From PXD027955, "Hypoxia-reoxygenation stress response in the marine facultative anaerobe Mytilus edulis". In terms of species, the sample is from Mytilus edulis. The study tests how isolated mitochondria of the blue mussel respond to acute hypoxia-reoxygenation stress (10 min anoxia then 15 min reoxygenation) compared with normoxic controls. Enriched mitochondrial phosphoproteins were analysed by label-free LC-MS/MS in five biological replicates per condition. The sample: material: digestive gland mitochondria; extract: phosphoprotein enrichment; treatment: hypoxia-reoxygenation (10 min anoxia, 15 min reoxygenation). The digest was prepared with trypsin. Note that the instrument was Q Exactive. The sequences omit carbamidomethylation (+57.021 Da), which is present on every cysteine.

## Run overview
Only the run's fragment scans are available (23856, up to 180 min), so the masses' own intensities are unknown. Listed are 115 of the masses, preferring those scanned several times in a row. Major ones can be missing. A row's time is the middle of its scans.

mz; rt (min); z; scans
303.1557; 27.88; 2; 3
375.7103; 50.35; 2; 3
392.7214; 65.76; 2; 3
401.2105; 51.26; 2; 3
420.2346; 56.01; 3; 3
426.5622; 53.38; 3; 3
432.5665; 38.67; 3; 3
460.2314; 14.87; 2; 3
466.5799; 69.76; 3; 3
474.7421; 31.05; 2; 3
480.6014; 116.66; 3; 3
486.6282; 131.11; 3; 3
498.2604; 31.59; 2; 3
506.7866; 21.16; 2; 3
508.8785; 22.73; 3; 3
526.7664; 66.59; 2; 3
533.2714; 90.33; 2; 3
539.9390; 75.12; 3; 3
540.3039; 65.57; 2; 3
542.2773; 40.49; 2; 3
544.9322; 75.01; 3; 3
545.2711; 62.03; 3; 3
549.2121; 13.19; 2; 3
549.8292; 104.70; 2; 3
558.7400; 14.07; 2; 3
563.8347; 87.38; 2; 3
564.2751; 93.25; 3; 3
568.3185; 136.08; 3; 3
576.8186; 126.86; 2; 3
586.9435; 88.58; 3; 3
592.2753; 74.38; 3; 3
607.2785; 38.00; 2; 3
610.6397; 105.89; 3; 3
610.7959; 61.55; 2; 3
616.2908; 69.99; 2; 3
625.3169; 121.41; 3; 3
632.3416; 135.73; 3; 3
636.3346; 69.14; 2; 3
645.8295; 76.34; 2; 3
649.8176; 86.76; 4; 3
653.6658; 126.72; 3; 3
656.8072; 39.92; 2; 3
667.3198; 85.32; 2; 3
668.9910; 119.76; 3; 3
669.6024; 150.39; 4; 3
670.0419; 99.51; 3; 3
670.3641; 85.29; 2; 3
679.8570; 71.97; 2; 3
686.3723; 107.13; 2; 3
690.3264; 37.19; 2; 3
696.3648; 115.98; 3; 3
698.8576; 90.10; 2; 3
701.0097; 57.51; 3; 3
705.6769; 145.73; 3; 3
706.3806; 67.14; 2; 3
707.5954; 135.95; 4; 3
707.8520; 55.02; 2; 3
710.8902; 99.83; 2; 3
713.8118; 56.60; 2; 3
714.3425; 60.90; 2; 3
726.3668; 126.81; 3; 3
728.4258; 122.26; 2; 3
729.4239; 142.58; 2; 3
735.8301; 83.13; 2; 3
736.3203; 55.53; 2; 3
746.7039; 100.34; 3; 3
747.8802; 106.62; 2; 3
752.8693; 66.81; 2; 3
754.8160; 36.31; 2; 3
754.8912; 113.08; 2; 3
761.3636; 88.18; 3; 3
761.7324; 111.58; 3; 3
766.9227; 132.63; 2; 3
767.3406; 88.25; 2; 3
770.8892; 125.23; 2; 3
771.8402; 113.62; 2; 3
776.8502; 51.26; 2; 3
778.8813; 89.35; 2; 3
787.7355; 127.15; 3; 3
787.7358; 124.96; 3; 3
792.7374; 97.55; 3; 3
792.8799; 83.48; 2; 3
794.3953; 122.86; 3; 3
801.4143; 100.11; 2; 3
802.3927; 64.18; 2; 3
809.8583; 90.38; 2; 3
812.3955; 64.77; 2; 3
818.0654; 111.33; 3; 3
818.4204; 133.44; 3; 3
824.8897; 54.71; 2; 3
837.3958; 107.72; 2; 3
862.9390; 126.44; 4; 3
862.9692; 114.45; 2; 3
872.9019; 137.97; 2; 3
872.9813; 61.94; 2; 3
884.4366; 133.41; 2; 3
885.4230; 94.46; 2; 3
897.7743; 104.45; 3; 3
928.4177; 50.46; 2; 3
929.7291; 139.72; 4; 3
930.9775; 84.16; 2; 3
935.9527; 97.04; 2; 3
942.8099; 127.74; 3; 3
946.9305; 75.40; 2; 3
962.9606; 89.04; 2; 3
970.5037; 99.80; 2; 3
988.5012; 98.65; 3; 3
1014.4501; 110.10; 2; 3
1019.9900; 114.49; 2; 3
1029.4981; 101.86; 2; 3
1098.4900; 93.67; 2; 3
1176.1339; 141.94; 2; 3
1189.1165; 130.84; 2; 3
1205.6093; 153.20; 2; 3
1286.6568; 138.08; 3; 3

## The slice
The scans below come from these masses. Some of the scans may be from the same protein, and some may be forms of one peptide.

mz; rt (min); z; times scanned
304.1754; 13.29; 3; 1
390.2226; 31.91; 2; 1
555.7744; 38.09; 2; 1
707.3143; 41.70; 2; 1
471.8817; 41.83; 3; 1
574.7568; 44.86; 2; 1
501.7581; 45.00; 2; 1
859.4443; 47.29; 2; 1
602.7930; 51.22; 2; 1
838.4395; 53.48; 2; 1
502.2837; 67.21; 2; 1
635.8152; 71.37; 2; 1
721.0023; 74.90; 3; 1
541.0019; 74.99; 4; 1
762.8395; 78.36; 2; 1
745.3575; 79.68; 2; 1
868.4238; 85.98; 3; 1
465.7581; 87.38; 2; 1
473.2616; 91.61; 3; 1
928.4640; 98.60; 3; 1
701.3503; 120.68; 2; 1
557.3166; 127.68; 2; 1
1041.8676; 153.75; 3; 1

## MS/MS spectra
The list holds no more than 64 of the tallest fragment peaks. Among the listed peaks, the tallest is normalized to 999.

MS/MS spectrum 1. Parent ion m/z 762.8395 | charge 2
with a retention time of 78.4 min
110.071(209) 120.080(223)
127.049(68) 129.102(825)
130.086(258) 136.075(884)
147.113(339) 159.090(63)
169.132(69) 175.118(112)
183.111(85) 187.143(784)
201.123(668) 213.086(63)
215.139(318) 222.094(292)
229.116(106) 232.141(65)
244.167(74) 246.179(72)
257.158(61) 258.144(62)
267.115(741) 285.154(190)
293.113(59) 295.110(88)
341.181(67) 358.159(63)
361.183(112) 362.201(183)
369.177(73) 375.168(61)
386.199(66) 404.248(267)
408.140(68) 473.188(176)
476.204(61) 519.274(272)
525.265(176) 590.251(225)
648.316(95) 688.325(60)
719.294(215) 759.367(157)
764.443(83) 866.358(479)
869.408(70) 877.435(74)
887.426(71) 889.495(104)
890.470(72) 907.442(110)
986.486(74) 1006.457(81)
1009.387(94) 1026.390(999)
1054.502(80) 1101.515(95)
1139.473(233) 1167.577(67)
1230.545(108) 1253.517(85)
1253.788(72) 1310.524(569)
Sequences that fit:
#1 TLGNICFENDEGR (secure, 99%)
Protein: Rap1 GTPase-GDP dissociation stimulator 1 (MEDL_2436, A0A8S3PTK3)
Ion assignments: 120.08 imm(F), 175.12 y1+, 187.14 a2+, 215.14 b2+, 232.14 y2+, 244.17 a3+, 285.15 int LGN, 361.18 y3+, 369.18 b4-NH3+, 386.20 b4+, 476.20 y4+, 590.25 y5+, 719.29 y6+, 866.36 y7+, 1026.39 y8+, 1139.47 y9+, 1253.52 y10+, 1310.52 y11+

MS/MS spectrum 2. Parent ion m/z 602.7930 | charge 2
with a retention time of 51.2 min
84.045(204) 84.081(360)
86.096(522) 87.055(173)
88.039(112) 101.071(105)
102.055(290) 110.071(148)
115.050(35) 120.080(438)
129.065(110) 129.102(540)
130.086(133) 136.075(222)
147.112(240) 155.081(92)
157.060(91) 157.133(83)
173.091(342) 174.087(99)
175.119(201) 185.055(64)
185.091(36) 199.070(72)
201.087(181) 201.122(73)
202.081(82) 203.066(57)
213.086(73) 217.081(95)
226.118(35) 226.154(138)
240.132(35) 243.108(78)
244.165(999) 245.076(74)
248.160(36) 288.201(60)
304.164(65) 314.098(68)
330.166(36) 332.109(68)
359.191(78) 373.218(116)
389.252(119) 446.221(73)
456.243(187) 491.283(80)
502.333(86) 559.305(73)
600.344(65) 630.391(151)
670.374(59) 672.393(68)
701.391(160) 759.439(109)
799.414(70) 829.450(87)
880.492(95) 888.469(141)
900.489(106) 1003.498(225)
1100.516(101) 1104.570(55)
Sequences that fit:
#1 NSDEEQITLR (secure, 99%)
Protein: Rap1 GTPase-GDP dissociation stimulator 1 (MEDL_2436, A0A8S3PTK3)
Ion assignments: 84.05 imm(E-H2O), 86.10 imm(L/I), 87.06 a1+, 88.04 imm(D), 101.07 imm(Q), 102.06 imm(E), 174.09 a2+, 175.12 y1+, 185.06 b2-NH3+, 202.08 b2+, 288.20 y2+, 314.10 int SDE-H2O, 332.11 int SDE, 389.25 y3+, 502.33 y4+, 630.39 y5+, 759.44 y6+, 888.47 y7+, 1003.50 y8+

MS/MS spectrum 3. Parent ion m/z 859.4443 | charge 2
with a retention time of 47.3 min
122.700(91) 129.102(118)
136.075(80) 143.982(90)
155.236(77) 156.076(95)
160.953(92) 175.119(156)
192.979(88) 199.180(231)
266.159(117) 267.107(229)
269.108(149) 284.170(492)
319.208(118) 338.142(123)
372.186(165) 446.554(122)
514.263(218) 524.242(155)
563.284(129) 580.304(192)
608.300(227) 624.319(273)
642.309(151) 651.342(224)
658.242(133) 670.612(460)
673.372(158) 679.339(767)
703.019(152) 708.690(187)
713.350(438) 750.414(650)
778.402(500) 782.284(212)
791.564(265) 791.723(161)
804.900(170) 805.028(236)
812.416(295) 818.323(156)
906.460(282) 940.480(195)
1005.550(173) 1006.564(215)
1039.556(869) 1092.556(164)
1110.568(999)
Sequences that fit:
#1 LIDEHAVQVAQTEHK (secure, 99%)
Protein: Transglutaminase-like domain-containing protein (MEDL_2369, A0A8S3PUC9)
Ion assignments: 129.10 y1-H2O+, 199.18 a2+, 266.16 y2-H2O+, 267.11 int EH, 284.17 y2+, 338.14 int EHA, 514.26 y4+, 580.30 a5+, 608.30 b5+, 624.32 y11++, 642.31 y5+, 651.34 a6+, 679.34 b6+, 713.35 y6+, 750.41 a7+, 778.40 b7+, 812.42 y7+, 906.46 b8+, 940.48 y8+, 1005.55 b9+, 1039.56 y9+, 1092.56 y10-H2O+, 1110.57 y10+

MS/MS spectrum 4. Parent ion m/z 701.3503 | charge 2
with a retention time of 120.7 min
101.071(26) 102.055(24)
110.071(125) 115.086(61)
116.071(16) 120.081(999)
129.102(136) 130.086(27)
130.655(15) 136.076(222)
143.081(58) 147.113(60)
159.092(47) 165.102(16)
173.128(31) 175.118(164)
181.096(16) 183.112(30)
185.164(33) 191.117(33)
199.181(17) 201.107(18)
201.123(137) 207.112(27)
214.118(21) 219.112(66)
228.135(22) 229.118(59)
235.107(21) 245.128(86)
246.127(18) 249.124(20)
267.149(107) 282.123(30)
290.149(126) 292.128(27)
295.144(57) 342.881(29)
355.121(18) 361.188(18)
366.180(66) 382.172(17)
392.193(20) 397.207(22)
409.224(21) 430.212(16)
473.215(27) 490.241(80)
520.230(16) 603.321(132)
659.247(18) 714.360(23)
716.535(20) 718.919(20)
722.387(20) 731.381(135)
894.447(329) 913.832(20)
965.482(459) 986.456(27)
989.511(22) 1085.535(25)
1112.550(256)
Sequences that fit:
#1 AAFFAYQLWER (secure, 99%)
Protein: ECE (MEDL_6329, A0A8S3QAV0)
Ion assignments: 101.07 imm(Q), 102.06 imm(E), 115.09 a2+, 120.08 imm(F), 136.08 imm(Y), 143.08 b2+, 159.09 imm(W), 175.12 y1+, 191.12 int AF-CO, 207.11 int AY-CO, 219.11 int AF, 235.11 int AY, 267.15 int FF-CO, 290.15 b3+, 292.13 int YQ, 295.14 int FF, 366.18 int AFF, 473.22 y3-NH3+, 490.24 y3+, 603.32 y4+, 714.36 y5-NH3+, 731.38 y5+, 894.45 y6+, 965.48 y7+, 1112.55 y8+

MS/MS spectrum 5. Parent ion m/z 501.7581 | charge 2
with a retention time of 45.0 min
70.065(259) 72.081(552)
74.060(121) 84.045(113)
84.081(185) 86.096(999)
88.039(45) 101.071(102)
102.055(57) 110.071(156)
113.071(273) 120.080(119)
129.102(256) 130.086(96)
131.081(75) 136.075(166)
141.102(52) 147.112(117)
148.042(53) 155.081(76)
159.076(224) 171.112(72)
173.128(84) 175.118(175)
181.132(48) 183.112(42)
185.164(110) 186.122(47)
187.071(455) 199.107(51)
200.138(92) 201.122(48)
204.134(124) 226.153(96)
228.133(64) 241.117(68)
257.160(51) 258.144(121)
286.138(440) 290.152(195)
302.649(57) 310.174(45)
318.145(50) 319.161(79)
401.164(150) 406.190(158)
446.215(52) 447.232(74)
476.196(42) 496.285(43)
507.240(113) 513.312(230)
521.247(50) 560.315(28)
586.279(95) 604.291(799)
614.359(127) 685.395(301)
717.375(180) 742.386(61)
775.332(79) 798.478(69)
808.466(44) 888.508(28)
Sequences that fit:
#1 DAVIPTSDGK (secure, 99%)
Protein: Transglutaminase-like domain-containing protein (MEDL_2369, A0A8S3PUC9)
Ion assignments: 70.07 imm(P), 72.08 imm(V), 74.06 imm(T), 84.08 imm(K-NH3), 86.10 imm(L/I), 88.04 a1+, 129.10 y1-H2O+, 130.09 y1-NH3+, 147.11 y1+, 159.08 a2+, 171.11 int AV, 186.12 y2-H2O+, 187.07 b2+, 199.11 int PT, 204.13 y2+, 258.14 a3+, 286.14 b3+, 302.65 y6++, 319.16 y3+, 401.16 int PTSD, 406.19 y4+, 507.24 y5+, 586.28 y6-H2O+, 604.29 y6+, 717.38 y7+

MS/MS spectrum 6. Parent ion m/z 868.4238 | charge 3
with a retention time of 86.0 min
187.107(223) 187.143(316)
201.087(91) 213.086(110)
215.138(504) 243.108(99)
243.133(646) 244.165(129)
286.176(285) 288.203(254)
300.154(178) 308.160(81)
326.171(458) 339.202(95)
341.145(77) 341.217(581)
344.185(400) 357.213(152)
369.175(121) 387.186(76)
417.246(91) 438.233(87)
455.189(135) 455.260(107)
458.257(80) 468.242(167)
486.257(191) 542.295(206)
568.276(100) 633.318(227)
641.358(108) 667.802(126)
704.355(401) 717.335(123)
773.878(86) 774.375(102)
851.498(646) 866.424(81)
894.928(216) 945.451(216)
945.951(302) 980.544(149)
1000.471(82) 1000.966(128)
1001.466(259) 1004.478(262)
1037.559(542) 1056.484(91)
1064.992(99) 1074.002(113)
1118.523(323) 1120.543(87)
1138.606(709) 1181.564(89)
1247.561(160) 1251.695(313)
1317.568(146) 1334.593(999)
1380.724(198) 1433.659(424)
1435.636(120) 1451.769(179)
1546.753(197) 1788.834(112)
Sequences that fit:
#1 IETIEQTGGQLVSENHYASEEIR (favoured, 75%)
Ion assignments: 187.11 int VS, 215.14 a2+, 243.11 int GGQ, 243.13 b2+, 288.20 y2+, 308.16 y5-H2O++, 326.17 b3-H2O+, 341.22 int QLV, 344.19 b3+, 417.25 y3+, 633.32 y5+, 667.80 y11++, 704.36 y6+, 717.34 y12++, 773.88 y13++, 774.38 y13++ isotope, 866.42 y15++, 894.93 y16++, 945.45 y17++, 945.95 y17++ isotope, 1000.47 y18-H2O++, 1000.97 y18-NH3++, 1001.47 y18-NH3++ isotope, 1004.48 y8+, 1064.99 y19-H2O++, 1074.00 y19++, 1118.52 y9+, 1247.56 y10+, 1317.57 y11-NH3+, 1334.59 y11+, 1433.66 y12+, 1546.75 y13+, 1788.83 y16+

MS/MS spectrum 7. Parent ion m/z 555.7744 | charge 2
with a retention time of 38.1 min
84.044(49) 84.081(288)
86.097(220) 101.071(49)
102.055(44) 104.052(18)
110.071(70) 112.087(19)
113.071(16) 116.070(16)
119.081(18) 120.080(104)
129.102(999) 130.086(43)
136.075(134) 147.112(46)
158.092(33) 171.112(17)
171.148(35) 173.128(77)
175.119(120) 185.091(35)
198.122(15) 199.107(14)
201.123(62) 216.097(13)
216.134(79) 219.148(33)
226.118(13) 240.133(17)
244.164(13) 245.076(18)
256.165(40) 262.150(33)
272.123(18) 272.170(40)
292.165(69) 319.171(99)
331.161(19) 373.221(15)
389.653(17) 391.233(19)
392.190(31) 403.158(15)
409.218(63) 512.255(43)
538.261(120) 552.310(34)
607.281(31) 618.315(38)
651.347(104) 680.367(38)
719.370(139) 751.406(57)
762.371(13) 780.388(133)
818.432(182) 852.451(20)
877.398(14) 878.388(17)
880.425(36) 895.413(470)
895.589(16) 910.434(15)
Sequences that fit:
#1 SKDEIEFSR (secure, 99%)
Protein: ECE (MEDL_6329, A0A8S3QAV0)
Ion assignments: 84.04 imm(E-H2O), 84.08 imm(K-NH3), 86.10 imm(L/I), 102.06 imm(E), 112.09 imm(R-NH3), 120.08 imm(F), 158.09 y1-NH3+, 175.12 y1+, 198.12 b2-H2O+, 199.11 b2-NH3+, 216.13 b2+, 262.15 y2+, 331.16 b3+, 392.19 y3-NH3+, 409.22 y3+, 512.26 y8++, 538.26 y4+, 651.35 y5+, 762.37 y6-H2O+, 780.39 y6+, 877.40 y7-H2O+, 878.39 y7-NH3+, 895.41 y7+

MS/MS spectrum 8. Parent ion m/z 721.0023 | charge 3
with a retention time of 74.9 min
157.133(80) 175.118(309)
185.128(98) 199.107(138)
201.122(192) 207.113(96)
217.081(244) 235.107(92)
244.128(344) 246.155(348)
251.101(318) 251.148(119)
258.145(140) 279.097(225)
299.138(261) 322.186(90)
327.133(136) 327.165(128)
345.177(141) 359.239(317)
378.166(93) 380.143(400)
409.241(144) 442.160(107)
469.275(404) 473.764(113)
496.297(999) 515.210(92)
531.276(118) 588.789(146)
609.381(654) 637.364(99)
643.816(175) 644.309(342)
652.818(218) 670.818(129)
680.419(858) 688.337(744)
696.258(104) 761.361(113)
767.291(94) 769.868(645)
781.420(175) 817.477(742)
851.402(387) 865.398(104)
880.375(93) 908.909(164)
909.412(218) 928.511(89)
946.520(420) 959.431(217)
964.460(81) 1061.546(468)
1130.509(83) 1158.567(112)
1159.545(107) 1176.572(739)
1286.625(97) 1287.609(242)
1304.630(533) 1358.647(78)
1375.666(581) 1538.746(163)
Sequences that fit:
#1 SGVTDYYAQDDEHALHIAR (secure, 99%)
Protein: methylcrotonoyl-CoA carboxylase (MEDL_20769, A0A8S3RI43)
Ion assignments: 157.13 int AL-CO, 175.12 y1+, 185.13 int AL, 201.12 int VT, 207.11 int YA-CO, 217.08 int TD, 235.11 int YA, 244.13 b3+, 246.16 y2+, 251.10 int DY-CO, 251.15 int LH, 258.15 int GVT, 279.10 int DY, 299.14 int YY-CO, 322.19 int HAL, 327.13 int YY, 327.17 b4-H2O+, 345.18 b4+, 359.24 y3+, 380.14 int TDY, 409.24 y7++, 442.16 int DYY, 473.76 y8++, 496.30 y4+, 531.28 y9++, 588.79 y10++, 609.38 y5+, 643.82 y11-H2O++, 644.31 y11-NH3++, 652.82 y11++, 680.42 y6+, 688.34 y12++, 761.36 y13-NH3++, 769.87 y13++, 817.48 y7+, 851.40 y14++, 908.91 y15++, 909.41 y15++ isotope, 928.51 y8-H2O+, 946.52 y8+, 959.43 y16++, 1061.55 y9+, 1158.57 y10-H2O+, 1159.55 y10-NH3+, 1176.57 y10+, 1286.63 y11-H2O+, 1287.61 y11-NH3+, 1304.63 y11+, 1358.65 y12-NH3+, 1375.67 y12+

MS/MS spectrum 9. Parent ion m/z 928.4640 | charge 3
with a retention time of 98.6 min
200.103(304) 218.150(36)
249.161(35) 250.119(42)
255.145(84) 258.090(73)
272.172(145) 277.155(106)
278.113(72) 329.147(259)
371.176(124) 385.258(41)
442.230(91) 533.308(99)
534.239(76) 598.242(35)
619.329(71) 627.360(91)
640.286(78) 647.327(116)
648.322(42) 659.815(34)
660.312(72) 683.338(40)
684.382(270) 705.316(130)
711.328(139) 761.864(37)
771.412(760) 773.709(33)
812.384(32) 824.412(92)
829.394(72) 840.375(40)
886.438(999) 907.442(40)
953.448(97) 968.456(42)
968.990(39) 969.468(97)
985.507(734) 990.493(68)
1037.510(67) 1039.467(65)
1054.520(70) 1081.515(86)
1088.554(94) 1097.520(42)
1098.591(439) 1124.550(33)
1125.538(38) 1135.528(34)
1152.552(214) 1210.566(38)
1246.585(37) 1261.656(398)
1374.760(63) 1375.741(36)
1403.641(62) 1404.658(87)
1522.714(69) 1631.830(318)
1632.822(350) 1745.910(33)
Sequences that fit:
#1 AQEIAM[+15.9949]QNHLPCIYLVDSGGANLPR (probable, 90%)
Protein: methylcrotonoyl-CoA carboxylase (MEDL_20769, A0A8S3RI43)
Ion assignments: 200.10 b2+, 255.15 y2-NH3+, 258.09 int PC, 272.17 y2+, 277.16 y5-NH3++, 329.15 b3+, 371.18 int LPC, 385.26 y3+, 442.23 b4+, 534.24 int PCIY, 627.36 y6+, 647.33 int PCIYL, 660.31 b6+, 684.38 y7+, 705.32 b12++, 761.86 b13++, 771.41 y8+, 886.44 y9+, 985.51 y10+, 1039.47 b9+, 1088.55 b10-CH4SO+, 1098.59 y11+, 1124.55 a10+, 1135.53 b10-NH3+, 1152.55 b10+, 1261.66 y12+, 1374.76 y13+, 1522.71 b13+, 1631.83 y15+, 1632.82 y15+ isotope

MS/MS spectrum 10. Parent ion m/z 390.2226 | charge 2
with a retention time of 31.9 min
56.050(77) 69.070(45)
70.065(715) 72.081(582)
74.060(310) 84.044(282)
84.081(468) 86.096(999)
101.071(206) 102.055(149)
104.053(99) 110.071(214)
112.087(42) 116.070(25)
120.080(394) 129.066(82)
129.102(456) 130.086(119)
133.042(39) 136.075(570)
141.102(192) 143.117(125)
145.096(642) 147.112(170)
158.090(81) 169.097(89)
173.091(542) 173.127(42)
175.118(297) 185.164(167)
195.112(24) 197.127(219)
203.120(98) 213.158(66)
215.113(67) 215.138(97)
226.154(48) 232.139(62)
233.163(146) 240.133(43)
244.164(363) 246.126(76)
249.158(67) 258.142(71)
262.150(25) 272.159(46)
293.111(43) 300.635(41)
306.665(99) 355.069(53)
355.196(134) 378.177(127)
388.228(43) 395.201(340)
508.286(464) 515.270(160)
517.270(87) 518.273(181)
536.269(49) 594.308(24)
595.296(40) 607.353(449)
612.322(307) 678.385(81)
Sequences that fit:
#1 TAVIYGR (secure, 99%)
Protein: Transglutaminase-like domain-containing protein (MEDL_2369, A0A8S3PUC9)
Ion assignments: 72.08 imm(V), 74.06 a1+, 86.10 imm(L/I), 112.09 imm(R-NH3), 136.08 imm(Y), 145.10 a2+, 158.09 y1-NH3+, 173.09 b2+, 175.12 y1+, 185.16 int VI-CO, 213.16 int VI, 215.11 y2-NH3+, 232.14 y2+, 244.16 a3+, 272.16 b3+, 378.18 y3-NH3+, 395.20 y3+, 508.29 y4+, 607.35 y5+, 678.39 y6+

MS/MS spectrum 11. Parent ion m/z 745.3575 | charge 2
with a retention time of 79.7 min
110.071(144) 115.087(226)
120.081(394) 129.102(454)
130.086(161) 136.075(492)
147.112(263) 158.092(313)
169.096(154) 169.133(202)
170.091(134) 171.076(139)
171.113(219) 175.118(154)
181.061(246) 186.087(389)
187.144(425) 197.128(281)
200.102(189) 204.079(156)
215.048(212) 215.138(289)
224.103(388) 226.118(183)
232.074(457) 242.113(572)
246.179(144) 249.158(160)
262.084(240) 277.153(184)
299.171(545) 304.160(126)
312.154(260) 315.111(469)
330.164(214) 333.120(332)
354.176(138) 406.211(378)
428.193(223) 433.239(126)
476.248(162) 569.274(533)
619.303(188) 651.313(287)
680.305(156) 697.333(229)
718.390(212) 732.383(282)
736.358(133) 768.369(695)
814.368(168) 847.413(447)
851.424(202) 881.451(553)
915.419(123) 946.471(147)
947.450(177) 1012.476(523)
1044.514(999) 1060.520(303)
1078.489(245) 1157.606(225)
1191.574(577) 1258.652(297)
Sequences that fit:
#1 ITDFPTYSMTNAK picked at isotope +1 (probable, 90%)
Protein: ABCA5 (MEDL_57467, A0A8S3UP62)
Ion assignments: 120.08 imm(F), 129.10 y1-H2O+, 130.09 y1-NH3+, 136.08 imm(Y), 147.11 y1+, 187.14 a2+, 197.13 b2-H2O+, 215.14 b2+, 312.15 b3-H2O+, 330.16 b3+, 433.24 y4+, 651.31 y6+, 814.37 y7+, 915.42 y8+, 1012.48 y9+

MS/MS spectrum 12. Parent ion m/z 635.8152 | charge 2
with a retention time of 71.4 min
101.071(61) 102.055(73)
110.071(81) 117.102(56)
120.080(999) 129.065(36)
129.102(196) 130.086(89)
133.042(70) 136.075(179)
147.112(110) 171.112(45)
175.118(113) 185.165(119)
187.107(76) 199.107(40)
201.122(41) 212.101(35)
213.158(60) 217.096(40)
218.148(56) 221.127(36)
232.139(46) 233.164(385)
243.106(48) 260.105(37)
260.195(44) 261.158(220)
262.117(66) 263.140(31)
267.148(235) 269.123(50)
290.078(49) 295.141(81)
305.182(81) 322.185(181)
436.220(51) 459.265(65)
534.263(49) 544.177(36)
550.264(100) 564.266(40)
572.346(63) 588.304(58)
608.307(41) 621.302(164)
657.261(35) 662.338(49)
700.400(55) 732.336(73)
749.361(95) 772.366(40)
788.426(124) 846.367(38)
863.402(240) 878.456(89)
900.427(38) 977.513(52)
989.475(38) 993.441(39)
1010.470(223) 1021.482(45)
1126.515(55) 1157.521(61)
Sequences that fit:
#1 IFFNQANMSAK (secure, 99%)
Protein: methylcrotonoyl-CoA carboxylase (MEDL_20769, A0A8S3RI43)
Ion assignments: 101.07 imm(Q), 120.08 imm(F), 129.10 y1-H2O+, 130.09 y1-NH3+, 147.11 y1+, 201.12 y2-NH3+, 218.15 y2+, 233.16 a2+, 243.11 int NQ, 261.16 b2+, 262.12 int FN, 267.15 int FF-CO, 295.14 int FF, 305.18 y3+, 436.22 y4+, 550.26 y5+, 621.30 y6+, 732.34 y7-NH3+, 749.36 y7+, 846.37 y8-NH3+, 863.40 y8+, 993.44 y9-NH3+, 1010.47 y9+

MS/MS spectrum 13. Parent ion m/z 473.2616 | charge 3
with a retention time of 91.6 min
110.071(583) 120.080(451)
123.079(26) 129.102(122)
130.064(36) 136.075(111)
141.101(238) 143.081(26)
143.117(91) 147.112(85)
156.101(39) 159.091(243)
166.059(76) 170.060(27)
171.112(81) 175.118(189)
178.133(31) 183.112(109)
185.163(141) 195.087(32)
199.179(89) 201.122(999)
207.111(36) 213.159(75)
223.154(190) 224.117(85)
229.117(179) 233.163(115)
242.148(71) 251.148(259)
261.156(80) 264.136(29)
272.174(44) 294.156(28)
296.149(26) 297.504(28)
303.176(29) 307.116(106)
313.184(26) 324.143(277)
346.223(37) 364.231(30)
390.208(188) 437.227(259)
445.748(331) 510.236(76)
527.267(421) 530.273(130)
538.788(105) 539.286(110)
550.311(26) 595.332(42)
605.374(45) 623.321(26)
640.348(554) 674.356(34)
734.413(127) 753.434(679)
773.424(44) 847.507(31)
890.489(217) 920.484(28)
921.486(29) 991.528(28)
Sequences that fit:
#1 DLIWHLIHSQR (secure, 99%)
Protein: Transglutaminase-like domain-containing protein (MEDL_2369, A0A8S3PUC9)
Ion assignments: 110.07 imm(H), 159.09 imm(W), 175.12 y1+, 201.12 a2+, 223.15 int HL-CO, 229.12 b2+, 251.15 int HL, 264.14 y4++, 296.15 int WH-CO, 303.18 y2+, 324.14 int WH, 364.23 int HLI, 390.21 y3+, 437.23 int IWH, 445.75 y7++, 510.24 y4-NH3+, 527.27 y4+, 530.27 y8-NH3++, 538.79 y8++, 539.29 y8++ isotope, 550.31 int LIWH, 595.33 y9++, 623.32 y5-NH3+, 640.35 y5+, 753.43 y6+, 890.49 y7+

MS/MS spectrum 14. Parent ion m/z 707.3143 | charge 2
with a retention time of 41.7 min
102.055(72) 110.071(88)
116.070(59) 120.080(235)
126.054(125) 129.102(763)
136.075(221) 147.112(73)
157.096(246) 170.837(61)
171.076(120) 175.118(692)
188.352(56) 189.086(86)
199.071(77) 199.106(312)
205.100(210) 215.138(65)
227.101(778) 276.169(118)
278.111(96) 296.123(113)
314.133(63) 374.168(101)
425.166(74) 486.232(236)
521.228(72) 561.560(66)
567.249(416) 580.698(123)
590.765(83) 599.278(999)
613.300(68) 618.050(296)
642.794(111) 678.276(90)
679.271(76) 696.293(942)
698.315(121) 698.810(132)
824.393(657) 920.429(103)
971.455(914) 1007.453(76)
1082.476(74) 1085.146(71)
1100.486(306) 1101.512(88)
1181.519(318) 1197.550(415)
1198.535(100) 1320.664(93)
Sequences that fit:
#1 ESPEFKENYDR (secure, 99%)
Protein: methylcrotonoyl-CoA carboxylase (MEDL_20769, A0A8S3RI43)
Ion assignments: 102.06 a1+, 120.08 imm(F), 136.08 imm(Y), 175.12 y1+, 189.09 a2+, 199.07 b2-H2O+, 199.11 int PE-CO, 227.10 int PE, 276.17 int FK, 278.11 int NY, 296.12 b3-H2O+, 314.13 b3+, 374.17 int PEF, 425.17 b4-H2O+, 486.23 y7++, 567.25 y4+, 590.77 y9-NH3++, 599.28 y9++, 642.79 y10++, 678.28 y5-H2O+, 679.27 y5-NH3+, 696.29 y5+, 698.32 parent-H2O++, 698.81 parent-H2O++ isotope, 824.39 y6+, 971.46 y7+, 1082.48 y8-H2O+, 1197.55 y9+

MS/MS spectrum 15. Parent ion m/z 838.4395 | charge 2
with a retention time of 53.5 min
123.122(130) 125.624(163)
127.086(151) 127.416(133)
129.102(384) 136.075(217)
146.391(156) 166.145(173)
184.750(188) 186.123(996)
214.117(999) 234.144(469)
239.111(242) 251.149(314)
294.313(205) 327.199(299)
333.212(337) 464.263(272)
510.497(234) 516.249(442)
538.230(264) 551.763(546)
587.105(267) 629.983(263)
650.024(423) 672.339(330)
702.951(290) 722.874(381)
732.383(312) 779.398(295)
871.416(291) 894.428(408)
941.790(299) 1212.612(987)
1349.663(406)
Sequences that fit:
#1 NVLHTVDDHAIQVSK (secure, 99%)
Protein: Transglutaminase-like domain-containing protein (MEDL_2369, A0A8S3PUC9)
Ion assignments: 129.10 y1-H2O+, 186.12 a2+, 214.12 b2+, 234.14 y2+, 239.11 int HT, 251.15 int LH, 327.20 b3+, 333.21 y3+, 464.26 b4+, 516.25 b9++, 551.76 b10++, 672.34 b12++, 722.87 y13-H2O++, 779.40 b7+, 894.43 b8+, 1212.61 y11+, 1349.66 y12+

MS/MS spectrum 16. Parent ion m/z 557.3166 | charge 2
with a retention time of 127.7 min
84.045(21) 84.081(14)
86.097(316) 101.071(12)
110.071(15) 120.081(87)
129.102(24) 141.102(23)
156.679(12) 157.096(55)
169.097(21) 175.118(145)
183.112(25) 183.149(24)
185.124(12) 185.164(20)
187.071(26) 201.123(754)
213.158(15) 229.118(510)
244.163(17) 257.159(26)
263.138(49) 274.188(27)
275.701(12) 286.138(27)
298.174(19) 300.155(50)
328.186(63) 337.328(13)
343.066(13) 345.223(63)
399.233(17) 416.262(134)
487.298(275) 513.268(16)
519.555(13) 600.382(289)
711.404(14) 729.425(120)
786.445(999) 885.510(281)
Sequences that fit:
#1 DLVGELAAAVR (secure, 99%)
Protein: alpha-L-fucosidase (MEDL_12403, A0A8S3QSM7)
Ion assignments: 84.05 imm(E-H2O), 86.10 imm(L/I), 129.10 int VG-CO, 157.10 int VG, 175.12 y1+, 185.16 int LV-CO, 187.07 int GE, 201.12 a2+, 213.16 int LV, 229.12 b2+, 257.16 y2-NH3+, 274.19 y2+, 286.14 int VGE, 300.16 int GEL, 328.19 b3+, 345.22 y3+, 399.23 y4-NH3+, 416.26 y4+, 487.30 y5+, 600.38 y6+, 729.43 y7+, 786.45 y8+, 885.51 y9+

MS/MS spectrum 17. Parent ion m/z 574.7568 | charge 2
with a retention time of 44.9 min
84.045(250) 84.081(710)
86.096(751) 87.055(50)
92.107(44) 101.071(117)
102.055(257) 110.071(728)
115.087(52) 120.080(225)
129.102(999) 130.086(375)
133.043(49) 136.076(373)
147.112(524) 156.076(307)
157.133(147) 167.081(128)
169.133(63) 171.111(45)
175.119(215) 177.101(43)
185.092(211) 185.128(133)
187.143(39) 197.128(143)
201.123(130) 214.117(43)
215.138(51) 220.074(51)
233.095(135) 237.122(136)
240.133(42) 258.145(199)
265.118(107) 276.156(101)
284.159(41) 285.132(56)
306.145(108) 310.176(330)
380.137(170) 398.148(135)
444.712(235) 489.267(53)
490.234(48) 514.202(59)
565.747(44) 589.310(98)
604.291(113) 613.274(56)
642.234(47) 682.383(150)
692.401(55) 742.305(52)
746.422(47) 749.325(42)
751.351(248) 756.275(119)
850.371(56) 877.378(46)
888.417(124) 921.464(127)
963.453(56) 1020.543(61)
Sequences that fit:
#1 EMHFDNVEK (secure, 99%)
Protein: Transglutaminase-like domain-containing protein (MEDL_2369, A0A8S3PUC9)
Ion assignments: 84.05 imm(E-H2O), 84.08 imm(K-NH3), 87.06 imm(N), 102.06 a1+, 110.07 imm(H), 120.08 imm(F), 129.10 y1-H2O+, 130.09 y1-NH3+, 147.11 y1+, 233.10 a2+, 258.15 y2-H2O+, 276.16 y2+, 380.14 b3-H2O+, 398.15 b3+, 444.71 y7++, 489.27 y4+, 514.20 int HFDN, 565.75 parent-H2O++, 604.29 y5+, 642.23 b5-H2O+, 751.35 y6+, 756.28 b6-H2O+, 888.42 y7+

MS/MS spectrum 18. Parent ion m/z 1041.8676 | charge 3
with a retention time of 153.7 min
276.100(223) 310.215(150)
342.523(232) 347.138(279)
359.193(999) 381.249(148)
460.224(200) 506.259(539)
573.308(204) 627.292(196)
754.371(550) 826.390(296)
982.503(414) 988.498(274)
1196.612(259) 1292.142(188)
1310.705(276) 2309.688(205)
Sequences that fit:
#1 M[+15.9949]QALLQTWPTLEADQALTLLDFTFPDK picked at isotope +1 (probable, 90%)
Protein: PIK3CA_B_D (MEDL_61433, A0A8S3V4B9)
Ion assignments: 276.10 b2+, 347.14 b3+, 359.19 y3+, 460.22 b4+, 506.26 y4+, 573.31 b5+, 754.37 y6+, 982.50 y8+, 988.50 b8+, 1196.61 y10+

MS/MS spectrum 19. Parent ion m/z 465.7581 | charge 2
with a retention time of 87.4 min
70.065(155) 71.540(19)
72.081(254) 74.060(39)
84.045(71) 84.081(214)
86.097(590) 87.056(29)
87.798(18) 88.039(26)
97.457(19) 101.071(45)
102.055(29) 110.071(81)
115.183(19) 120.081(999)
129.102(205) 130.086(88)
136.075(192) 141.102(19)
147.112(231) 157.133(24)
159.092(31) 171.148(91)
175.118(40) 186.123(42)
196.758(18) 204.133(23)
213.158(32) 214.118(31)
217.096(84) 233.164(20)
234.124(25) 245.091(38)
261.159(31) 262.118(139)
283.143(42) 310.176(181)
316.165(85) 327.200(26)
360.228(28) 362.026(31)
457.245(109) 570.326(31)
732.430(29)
Sequences that fit:
#1 FNVIFYK (uncertain, 55%)
#2 FNIVFYK (uncertain, 40%)
Protein: Uncharacterized protein (MEDL_17972, A0A8S3R3W9), if the peptide is right
Ion assignments, assuming the first: 72.08 imm(V), 84.08 imm(K-NH3), 86.10 imm(L/I), 87.06 imm(N), 120.08 imm(F), 129.10 y1-H2O+, 130.09 y1-NH3+, 136.08 imm(Y), 147.11 y1+, 186.12 int NV-CO, 213.16 int VI, 214.12 int NV, 233.16 int IF-CO, 234.12 a2+, 245.09 b2-NH3+, 261.16 int IF, 262.12 b2+, 310.18 y2+, 327.20 int NVI, 360.23 int VIF, 457.25 y3+, 570.33 y4+

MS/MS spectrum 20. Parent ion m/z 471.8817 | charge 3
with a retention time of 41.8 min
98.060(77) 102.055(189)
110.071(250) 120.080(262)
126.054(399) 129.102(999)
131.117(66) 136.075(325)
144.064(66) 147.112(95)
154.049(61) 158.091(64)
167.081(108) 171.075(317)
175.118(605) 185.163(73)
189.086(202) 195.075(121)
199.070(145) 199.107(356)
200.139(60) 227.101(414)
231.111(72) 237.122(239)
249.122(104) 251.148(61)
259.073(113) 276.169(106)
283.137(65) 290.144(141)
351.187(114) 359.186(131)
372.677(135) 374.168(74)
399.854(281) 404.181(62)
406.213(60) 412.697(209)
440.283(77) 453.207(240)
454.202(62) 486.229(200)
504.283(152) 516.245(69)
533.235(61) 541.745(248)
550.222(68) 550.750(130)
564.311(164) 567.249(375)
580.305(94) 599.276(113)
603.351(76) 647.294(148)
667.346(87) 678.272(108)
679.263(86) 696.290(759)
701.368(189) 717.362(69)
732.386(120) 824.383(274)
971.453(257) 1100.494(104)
Same neutral mass as scan 14, at another charge and at about the same time. Shared peaks include that scan's y1+, y4+, y5+, y6+, y7+, y7++ and y9++.
Sequences that fit:
#1 ESPEFKENYDR (secure, 99%)
Protein: methylcrotonoyl-CoA carboxylase (MEDL_20769, A0A8S3RI43)
Ion assignments: 102.06 a1+, 120.08 imm(F), 136.08 imm(Y), 158.09 y1-NH3+, 175.12 y1+, 189.09 a2+, 199.07 b2-H2O+, 199.11 int PE-CO, 227.10 int PE, 276.17 int FK, 290.14 y2+, 374.17 int PEF, 399.85 y9+++, 404.18 y6-NH3++, 412.70 y6++, 453.21 y3+, 486.23 y7++, 541.75 y8-H2O++, 550.22 y4-NH3+, 550.75 y8++, 567.25 y4+, 599.28 y9++, 679.26 y5-NH3+, 696.29 y5+, 824.38 y6+, 971.45 y7+, 1100.49 y8+

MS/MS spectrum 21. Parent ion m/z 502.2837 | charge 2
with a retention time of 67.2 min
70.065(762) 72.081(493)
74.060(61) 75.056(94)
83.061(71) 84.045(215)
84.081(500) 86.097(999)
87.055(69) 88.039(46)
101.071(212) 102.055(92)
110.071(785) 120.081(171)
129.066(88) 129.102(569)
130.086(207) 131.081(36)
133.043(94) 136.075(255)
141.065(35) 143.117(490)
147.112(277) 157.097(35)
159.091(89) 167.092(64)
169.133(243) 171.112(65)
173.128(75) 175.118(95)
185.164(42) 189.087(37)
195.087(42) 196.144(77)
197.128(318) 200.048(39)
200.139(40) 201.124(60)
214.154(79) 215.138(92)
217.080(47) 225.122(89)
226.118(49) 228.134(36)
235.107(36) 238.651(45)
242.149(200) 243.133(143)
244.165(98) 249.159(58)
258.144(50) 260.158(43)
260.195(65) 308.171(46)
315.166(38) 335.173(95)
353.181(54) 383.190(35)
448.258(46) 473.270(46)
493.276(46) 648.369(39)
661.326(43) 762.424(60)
Sequences that fit:
#1 QINSLIGMK (secure, 99%)
Protein: PIK3CA_B_D (MEDL_61433, A0A8S3V4B9)
Ion assignments: 84.05 imm(Q-NH3), 84.08 imm(K-NH3), 86.10 imm(L/I), 87.06 imm(N), 101.07 a1+, 129.10 y1-H2O+, 130.09 y1-NH3+, 147.11 y1+, 214.15 a2+, 225.12 b2-NH3+, 242.15 b2+, 315.17 int INS, 335.17 y3+, 448.26 y4+, 493.28 parent-H2O++, 648.37 y6+

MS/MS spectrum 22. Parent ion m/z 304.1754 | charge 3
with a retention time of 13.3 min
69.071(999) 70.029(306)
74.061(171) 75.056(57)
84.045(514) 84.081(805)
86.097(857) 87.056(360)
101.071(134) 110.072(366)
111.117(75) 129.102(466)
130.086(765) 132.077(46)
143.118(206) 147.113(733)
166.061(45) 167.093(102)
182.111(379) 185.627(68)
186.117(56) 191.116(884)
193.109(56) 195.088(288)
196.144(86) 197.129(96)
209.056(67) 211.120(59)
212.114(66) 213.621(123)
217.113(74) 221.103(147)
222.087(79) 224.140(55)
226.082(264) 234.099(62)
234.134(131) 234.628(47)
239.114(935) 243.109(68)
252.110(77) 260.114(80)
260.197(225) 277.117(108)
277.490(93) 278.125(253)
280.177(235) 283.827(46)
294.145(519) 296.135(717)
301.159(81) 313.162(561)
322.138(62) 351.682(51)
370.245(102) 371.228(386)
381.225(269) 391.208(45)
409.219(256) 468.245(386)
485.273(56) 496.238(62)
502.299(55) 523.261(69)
Sequences that fit:
#1 THGINQLK (secure, 99%)
Protein: Ribosomal protein L15 (MEDL_68609, A0A8S3VI04)
Ion assignments: 74.06 y1++, 84.05 imm(Q-NH3), 84.08 imm(K-NH3), 86.10 imm(L/I), 87.06 imm(N), 101.07 imm(Q), 110.07 imm(H), 129.10 y1-H2O+, 130.09 y1-NH3+, 147.11 y1+, 186.12 y3-NH3++, 211.12 a2+, 221.10 b2-H2O+, 239.11 b2+, 260.20 y2+, 278.13 b3-H2O+, 296.14 b3+, 370.25 y3-H2O+, 371.23 y3-NH3+, 381.23 a4+, 391.21 b4-H2O+, 409.22 b4+, 485.27 y4-NH3+, 502.30 y4+, 523.26 b5+

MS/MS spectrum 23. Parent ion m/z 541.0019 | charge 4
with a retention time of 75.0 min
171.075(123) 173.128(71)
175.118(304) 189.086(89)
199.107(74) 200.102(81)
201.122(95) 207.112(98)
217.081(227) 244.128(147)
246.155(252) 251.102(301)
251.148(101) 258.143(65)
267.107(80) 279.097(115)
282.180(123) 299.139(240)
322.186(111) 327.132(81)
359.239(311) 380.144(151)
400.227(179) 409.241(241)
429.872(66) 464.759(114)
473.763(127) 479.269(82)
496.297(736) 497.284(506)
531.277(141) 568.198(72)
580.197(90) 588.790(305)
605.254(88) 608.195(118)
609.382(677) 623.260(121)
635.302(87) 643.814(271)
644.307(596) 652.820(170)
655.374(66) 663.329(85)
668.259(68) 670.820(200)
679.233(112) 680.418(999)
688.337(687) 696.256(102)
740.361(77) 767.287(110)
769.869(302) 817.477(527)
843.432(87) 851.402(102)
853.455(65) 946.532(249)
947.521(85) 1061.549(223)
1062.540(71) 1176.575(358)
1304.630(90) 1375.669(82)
Same neutral mass as scan 8, in a different charge state and at about the same time. The peaks in common include scan 8's y10+, y10++, y11+, y11++, y12+, y12++, y13++ and y14++.
Sequences that fit:
#1 SGVTDYYAQDDEHALHIAR (secure, 99%)
Protein: methylcrotonoyl-CoA carboxylase (MEDL_20769, A0A8S3RI43)
Ion assignments: 173.13 int VT-CO, 175.12 y1+, 189.09 int TD-CO, 200.10 int AQ, 201.12 int VT, 217.08 int TD, 244.13 b3+, 246.16 y2+, 251.10 int DY-CO, 251.15 int LH, 258.14 int GVT, 267.11 int EH, 279.10 int DY, 299.14 int YY-CO, 322.19 int HAL, 327.13 int YY, 359.24 y3+, 380.14 int TDY, 409.24 y7++, 464.76 y8-H2O++, 473.76 y8++, 479.27 y4-NH3+, 496.30 y4+, 531.28 y9++, 588.79 y10++, 605.25 b6-H2O+, 609.38 y5+, 623.26 b6+, 643.81 y11-H2O++, 644.31 y11-NH3++, 652.82 y11++, 680.42 y6+, 688.34 y12++, 769.87 y13++, 817.48 y7+, 851.40 y14++, 1061.55 y9+, 1176.58 y10+, 1304.63 y11+, 1375.67 y12+

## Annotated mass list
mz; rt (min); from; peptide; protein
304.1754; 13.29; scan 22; THGINQLK; Ribosomal protein L15 (A0A8S3VI04)
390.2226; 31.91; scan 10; TAVIYGR; Transglutaminase-like domain-containing protein (A0A8S3PUC9)
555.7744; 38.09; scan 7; SKDEIEFSR; ECE (A0A8S3QAV0)
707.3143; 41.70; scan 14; ESPEFKENYDR; methylcrotonoyl-CoA carboxylase (A0A8S3RI43)
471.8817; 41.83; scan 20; ESPEFKENYDR; methylcrotonoyl-CoA carboxylase (A0A8S3RI43)
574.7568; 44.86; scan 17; EMHFDNVEK; Transglutaminase-like domain-containing protein (A0A8S3PUC9)
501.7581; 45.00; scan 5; DAVIPTSDGK; Transglutaminase-like domain-containing protein (A0A8S3PUC9)
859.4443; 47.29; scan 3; LIDEHAVQVAQTEHK; Transglutaminase-like domain-containing protein (A0A8S3PUC9)
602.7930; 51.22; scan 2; NSDEEQITLR; Rap1 GTPase-GDP dissociation stimulator 1 (A0A8S3PTK3)
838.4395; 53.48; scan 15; NVLHTVDDHAIQVSK; Transglutaminase-like domain-containing protein (A0A8S3PUC9)
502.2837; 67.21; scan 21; QINSLIGMK; PIK3CA_B_D (A0A8S3V4B9)
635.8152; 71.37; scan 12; IFFNQANMSAK; methylcrotonoyl-CoA carboxylase (A0A8S3RI43)
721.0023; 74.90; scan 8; SGVTDYYAQDDEHALHIAR; methylcrotonoyl-CoA carboxylase (A0A8S3RI43)
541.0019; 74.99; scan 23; SGVTDYYAQDDEHALHIAR; methylcrotonoyl-CoA carboxylase (A0A8S3RI43)
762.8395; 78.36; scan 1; TLGNICFENDEGR; Rap1 GTPase-GDP dissociation stimulator 1 (A0A8S3PTK3)
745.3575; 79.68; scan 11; ITDFPTYSMTNAK picked at isotope +1; ABCA5 (A0A8S3UP62)
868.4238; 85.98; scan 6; IETIEQTGGQLVSENHYASEEIR (uncertain); -
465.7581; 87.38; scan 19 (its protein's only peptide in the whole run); FNVIFYK (uncertain); Uncharacterized protein (A0A8S3R3W9), if the peptide is right (rests on one peptide)
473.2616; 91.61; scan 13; DLIWHLIHSQR; Transglutaminase-like domain-containing protein (A0A8S3PUC9)
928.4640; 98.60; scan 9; AQEIAM[+15.9949]QNHLPCIYLVDSGGANLPR; methylcrotonoyl-CoA carboxylase (A0A8S3RI43)
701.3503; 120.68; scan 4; AAFFAYQLWER; ECE (A0A8S3QAV0)
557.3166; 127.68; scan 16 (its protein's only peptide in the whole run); DLVGELAAAVR; alpha-L-fucosidase (A0A8S3QSM7) (rests on one peptide)
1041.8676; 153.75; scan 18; M[+15.9949]QALLQTWPTLEADQALTLLDFTFPDK picked at isotope +1; PIK3CA_B_D (A0A8S3V4B9)

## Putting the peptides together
- Scans 1 and 2: 2 peptides of Rap1 GTPase-GDP dissociation stimulator 1 (MEDL_2436, A0A8S3PTK3). These scans cover residues 126-138 and 421-430 of its 709 residues.
- Scans 3, 5, 10, 13, 15 and 17: 6 peptides of Transglutaminase-like domain-containing protein (MEDL_2369, A0A8S3PUC9). These scans cover residues 41-55, 59-69, 380-389, 643-657, 697-705 and 856-862 of its 868 residues.
- Scans 4 and 7: 2 peptides of ECE (MEDL_6329, A0A8S3QAV0). These scans cover residues 167-175 and 523-533 of its 616 residues.
- Scans 8, 9, 12, 14, 20 and 23: 4 peptides of methylcrotonoyl-CoA carboxylase (MEDL_20769, A0A8S3RI43). These scans cover residues 40-50, 158-182, 196-206 and 272-290 of its 295 residues.
- Scans 18 and 21: 2 peptides of PIK3CA_B_D (MEDL_61433, A0A8S3V4B9). These scans cover residues 118-126 and 579-605 of its 1081 residues.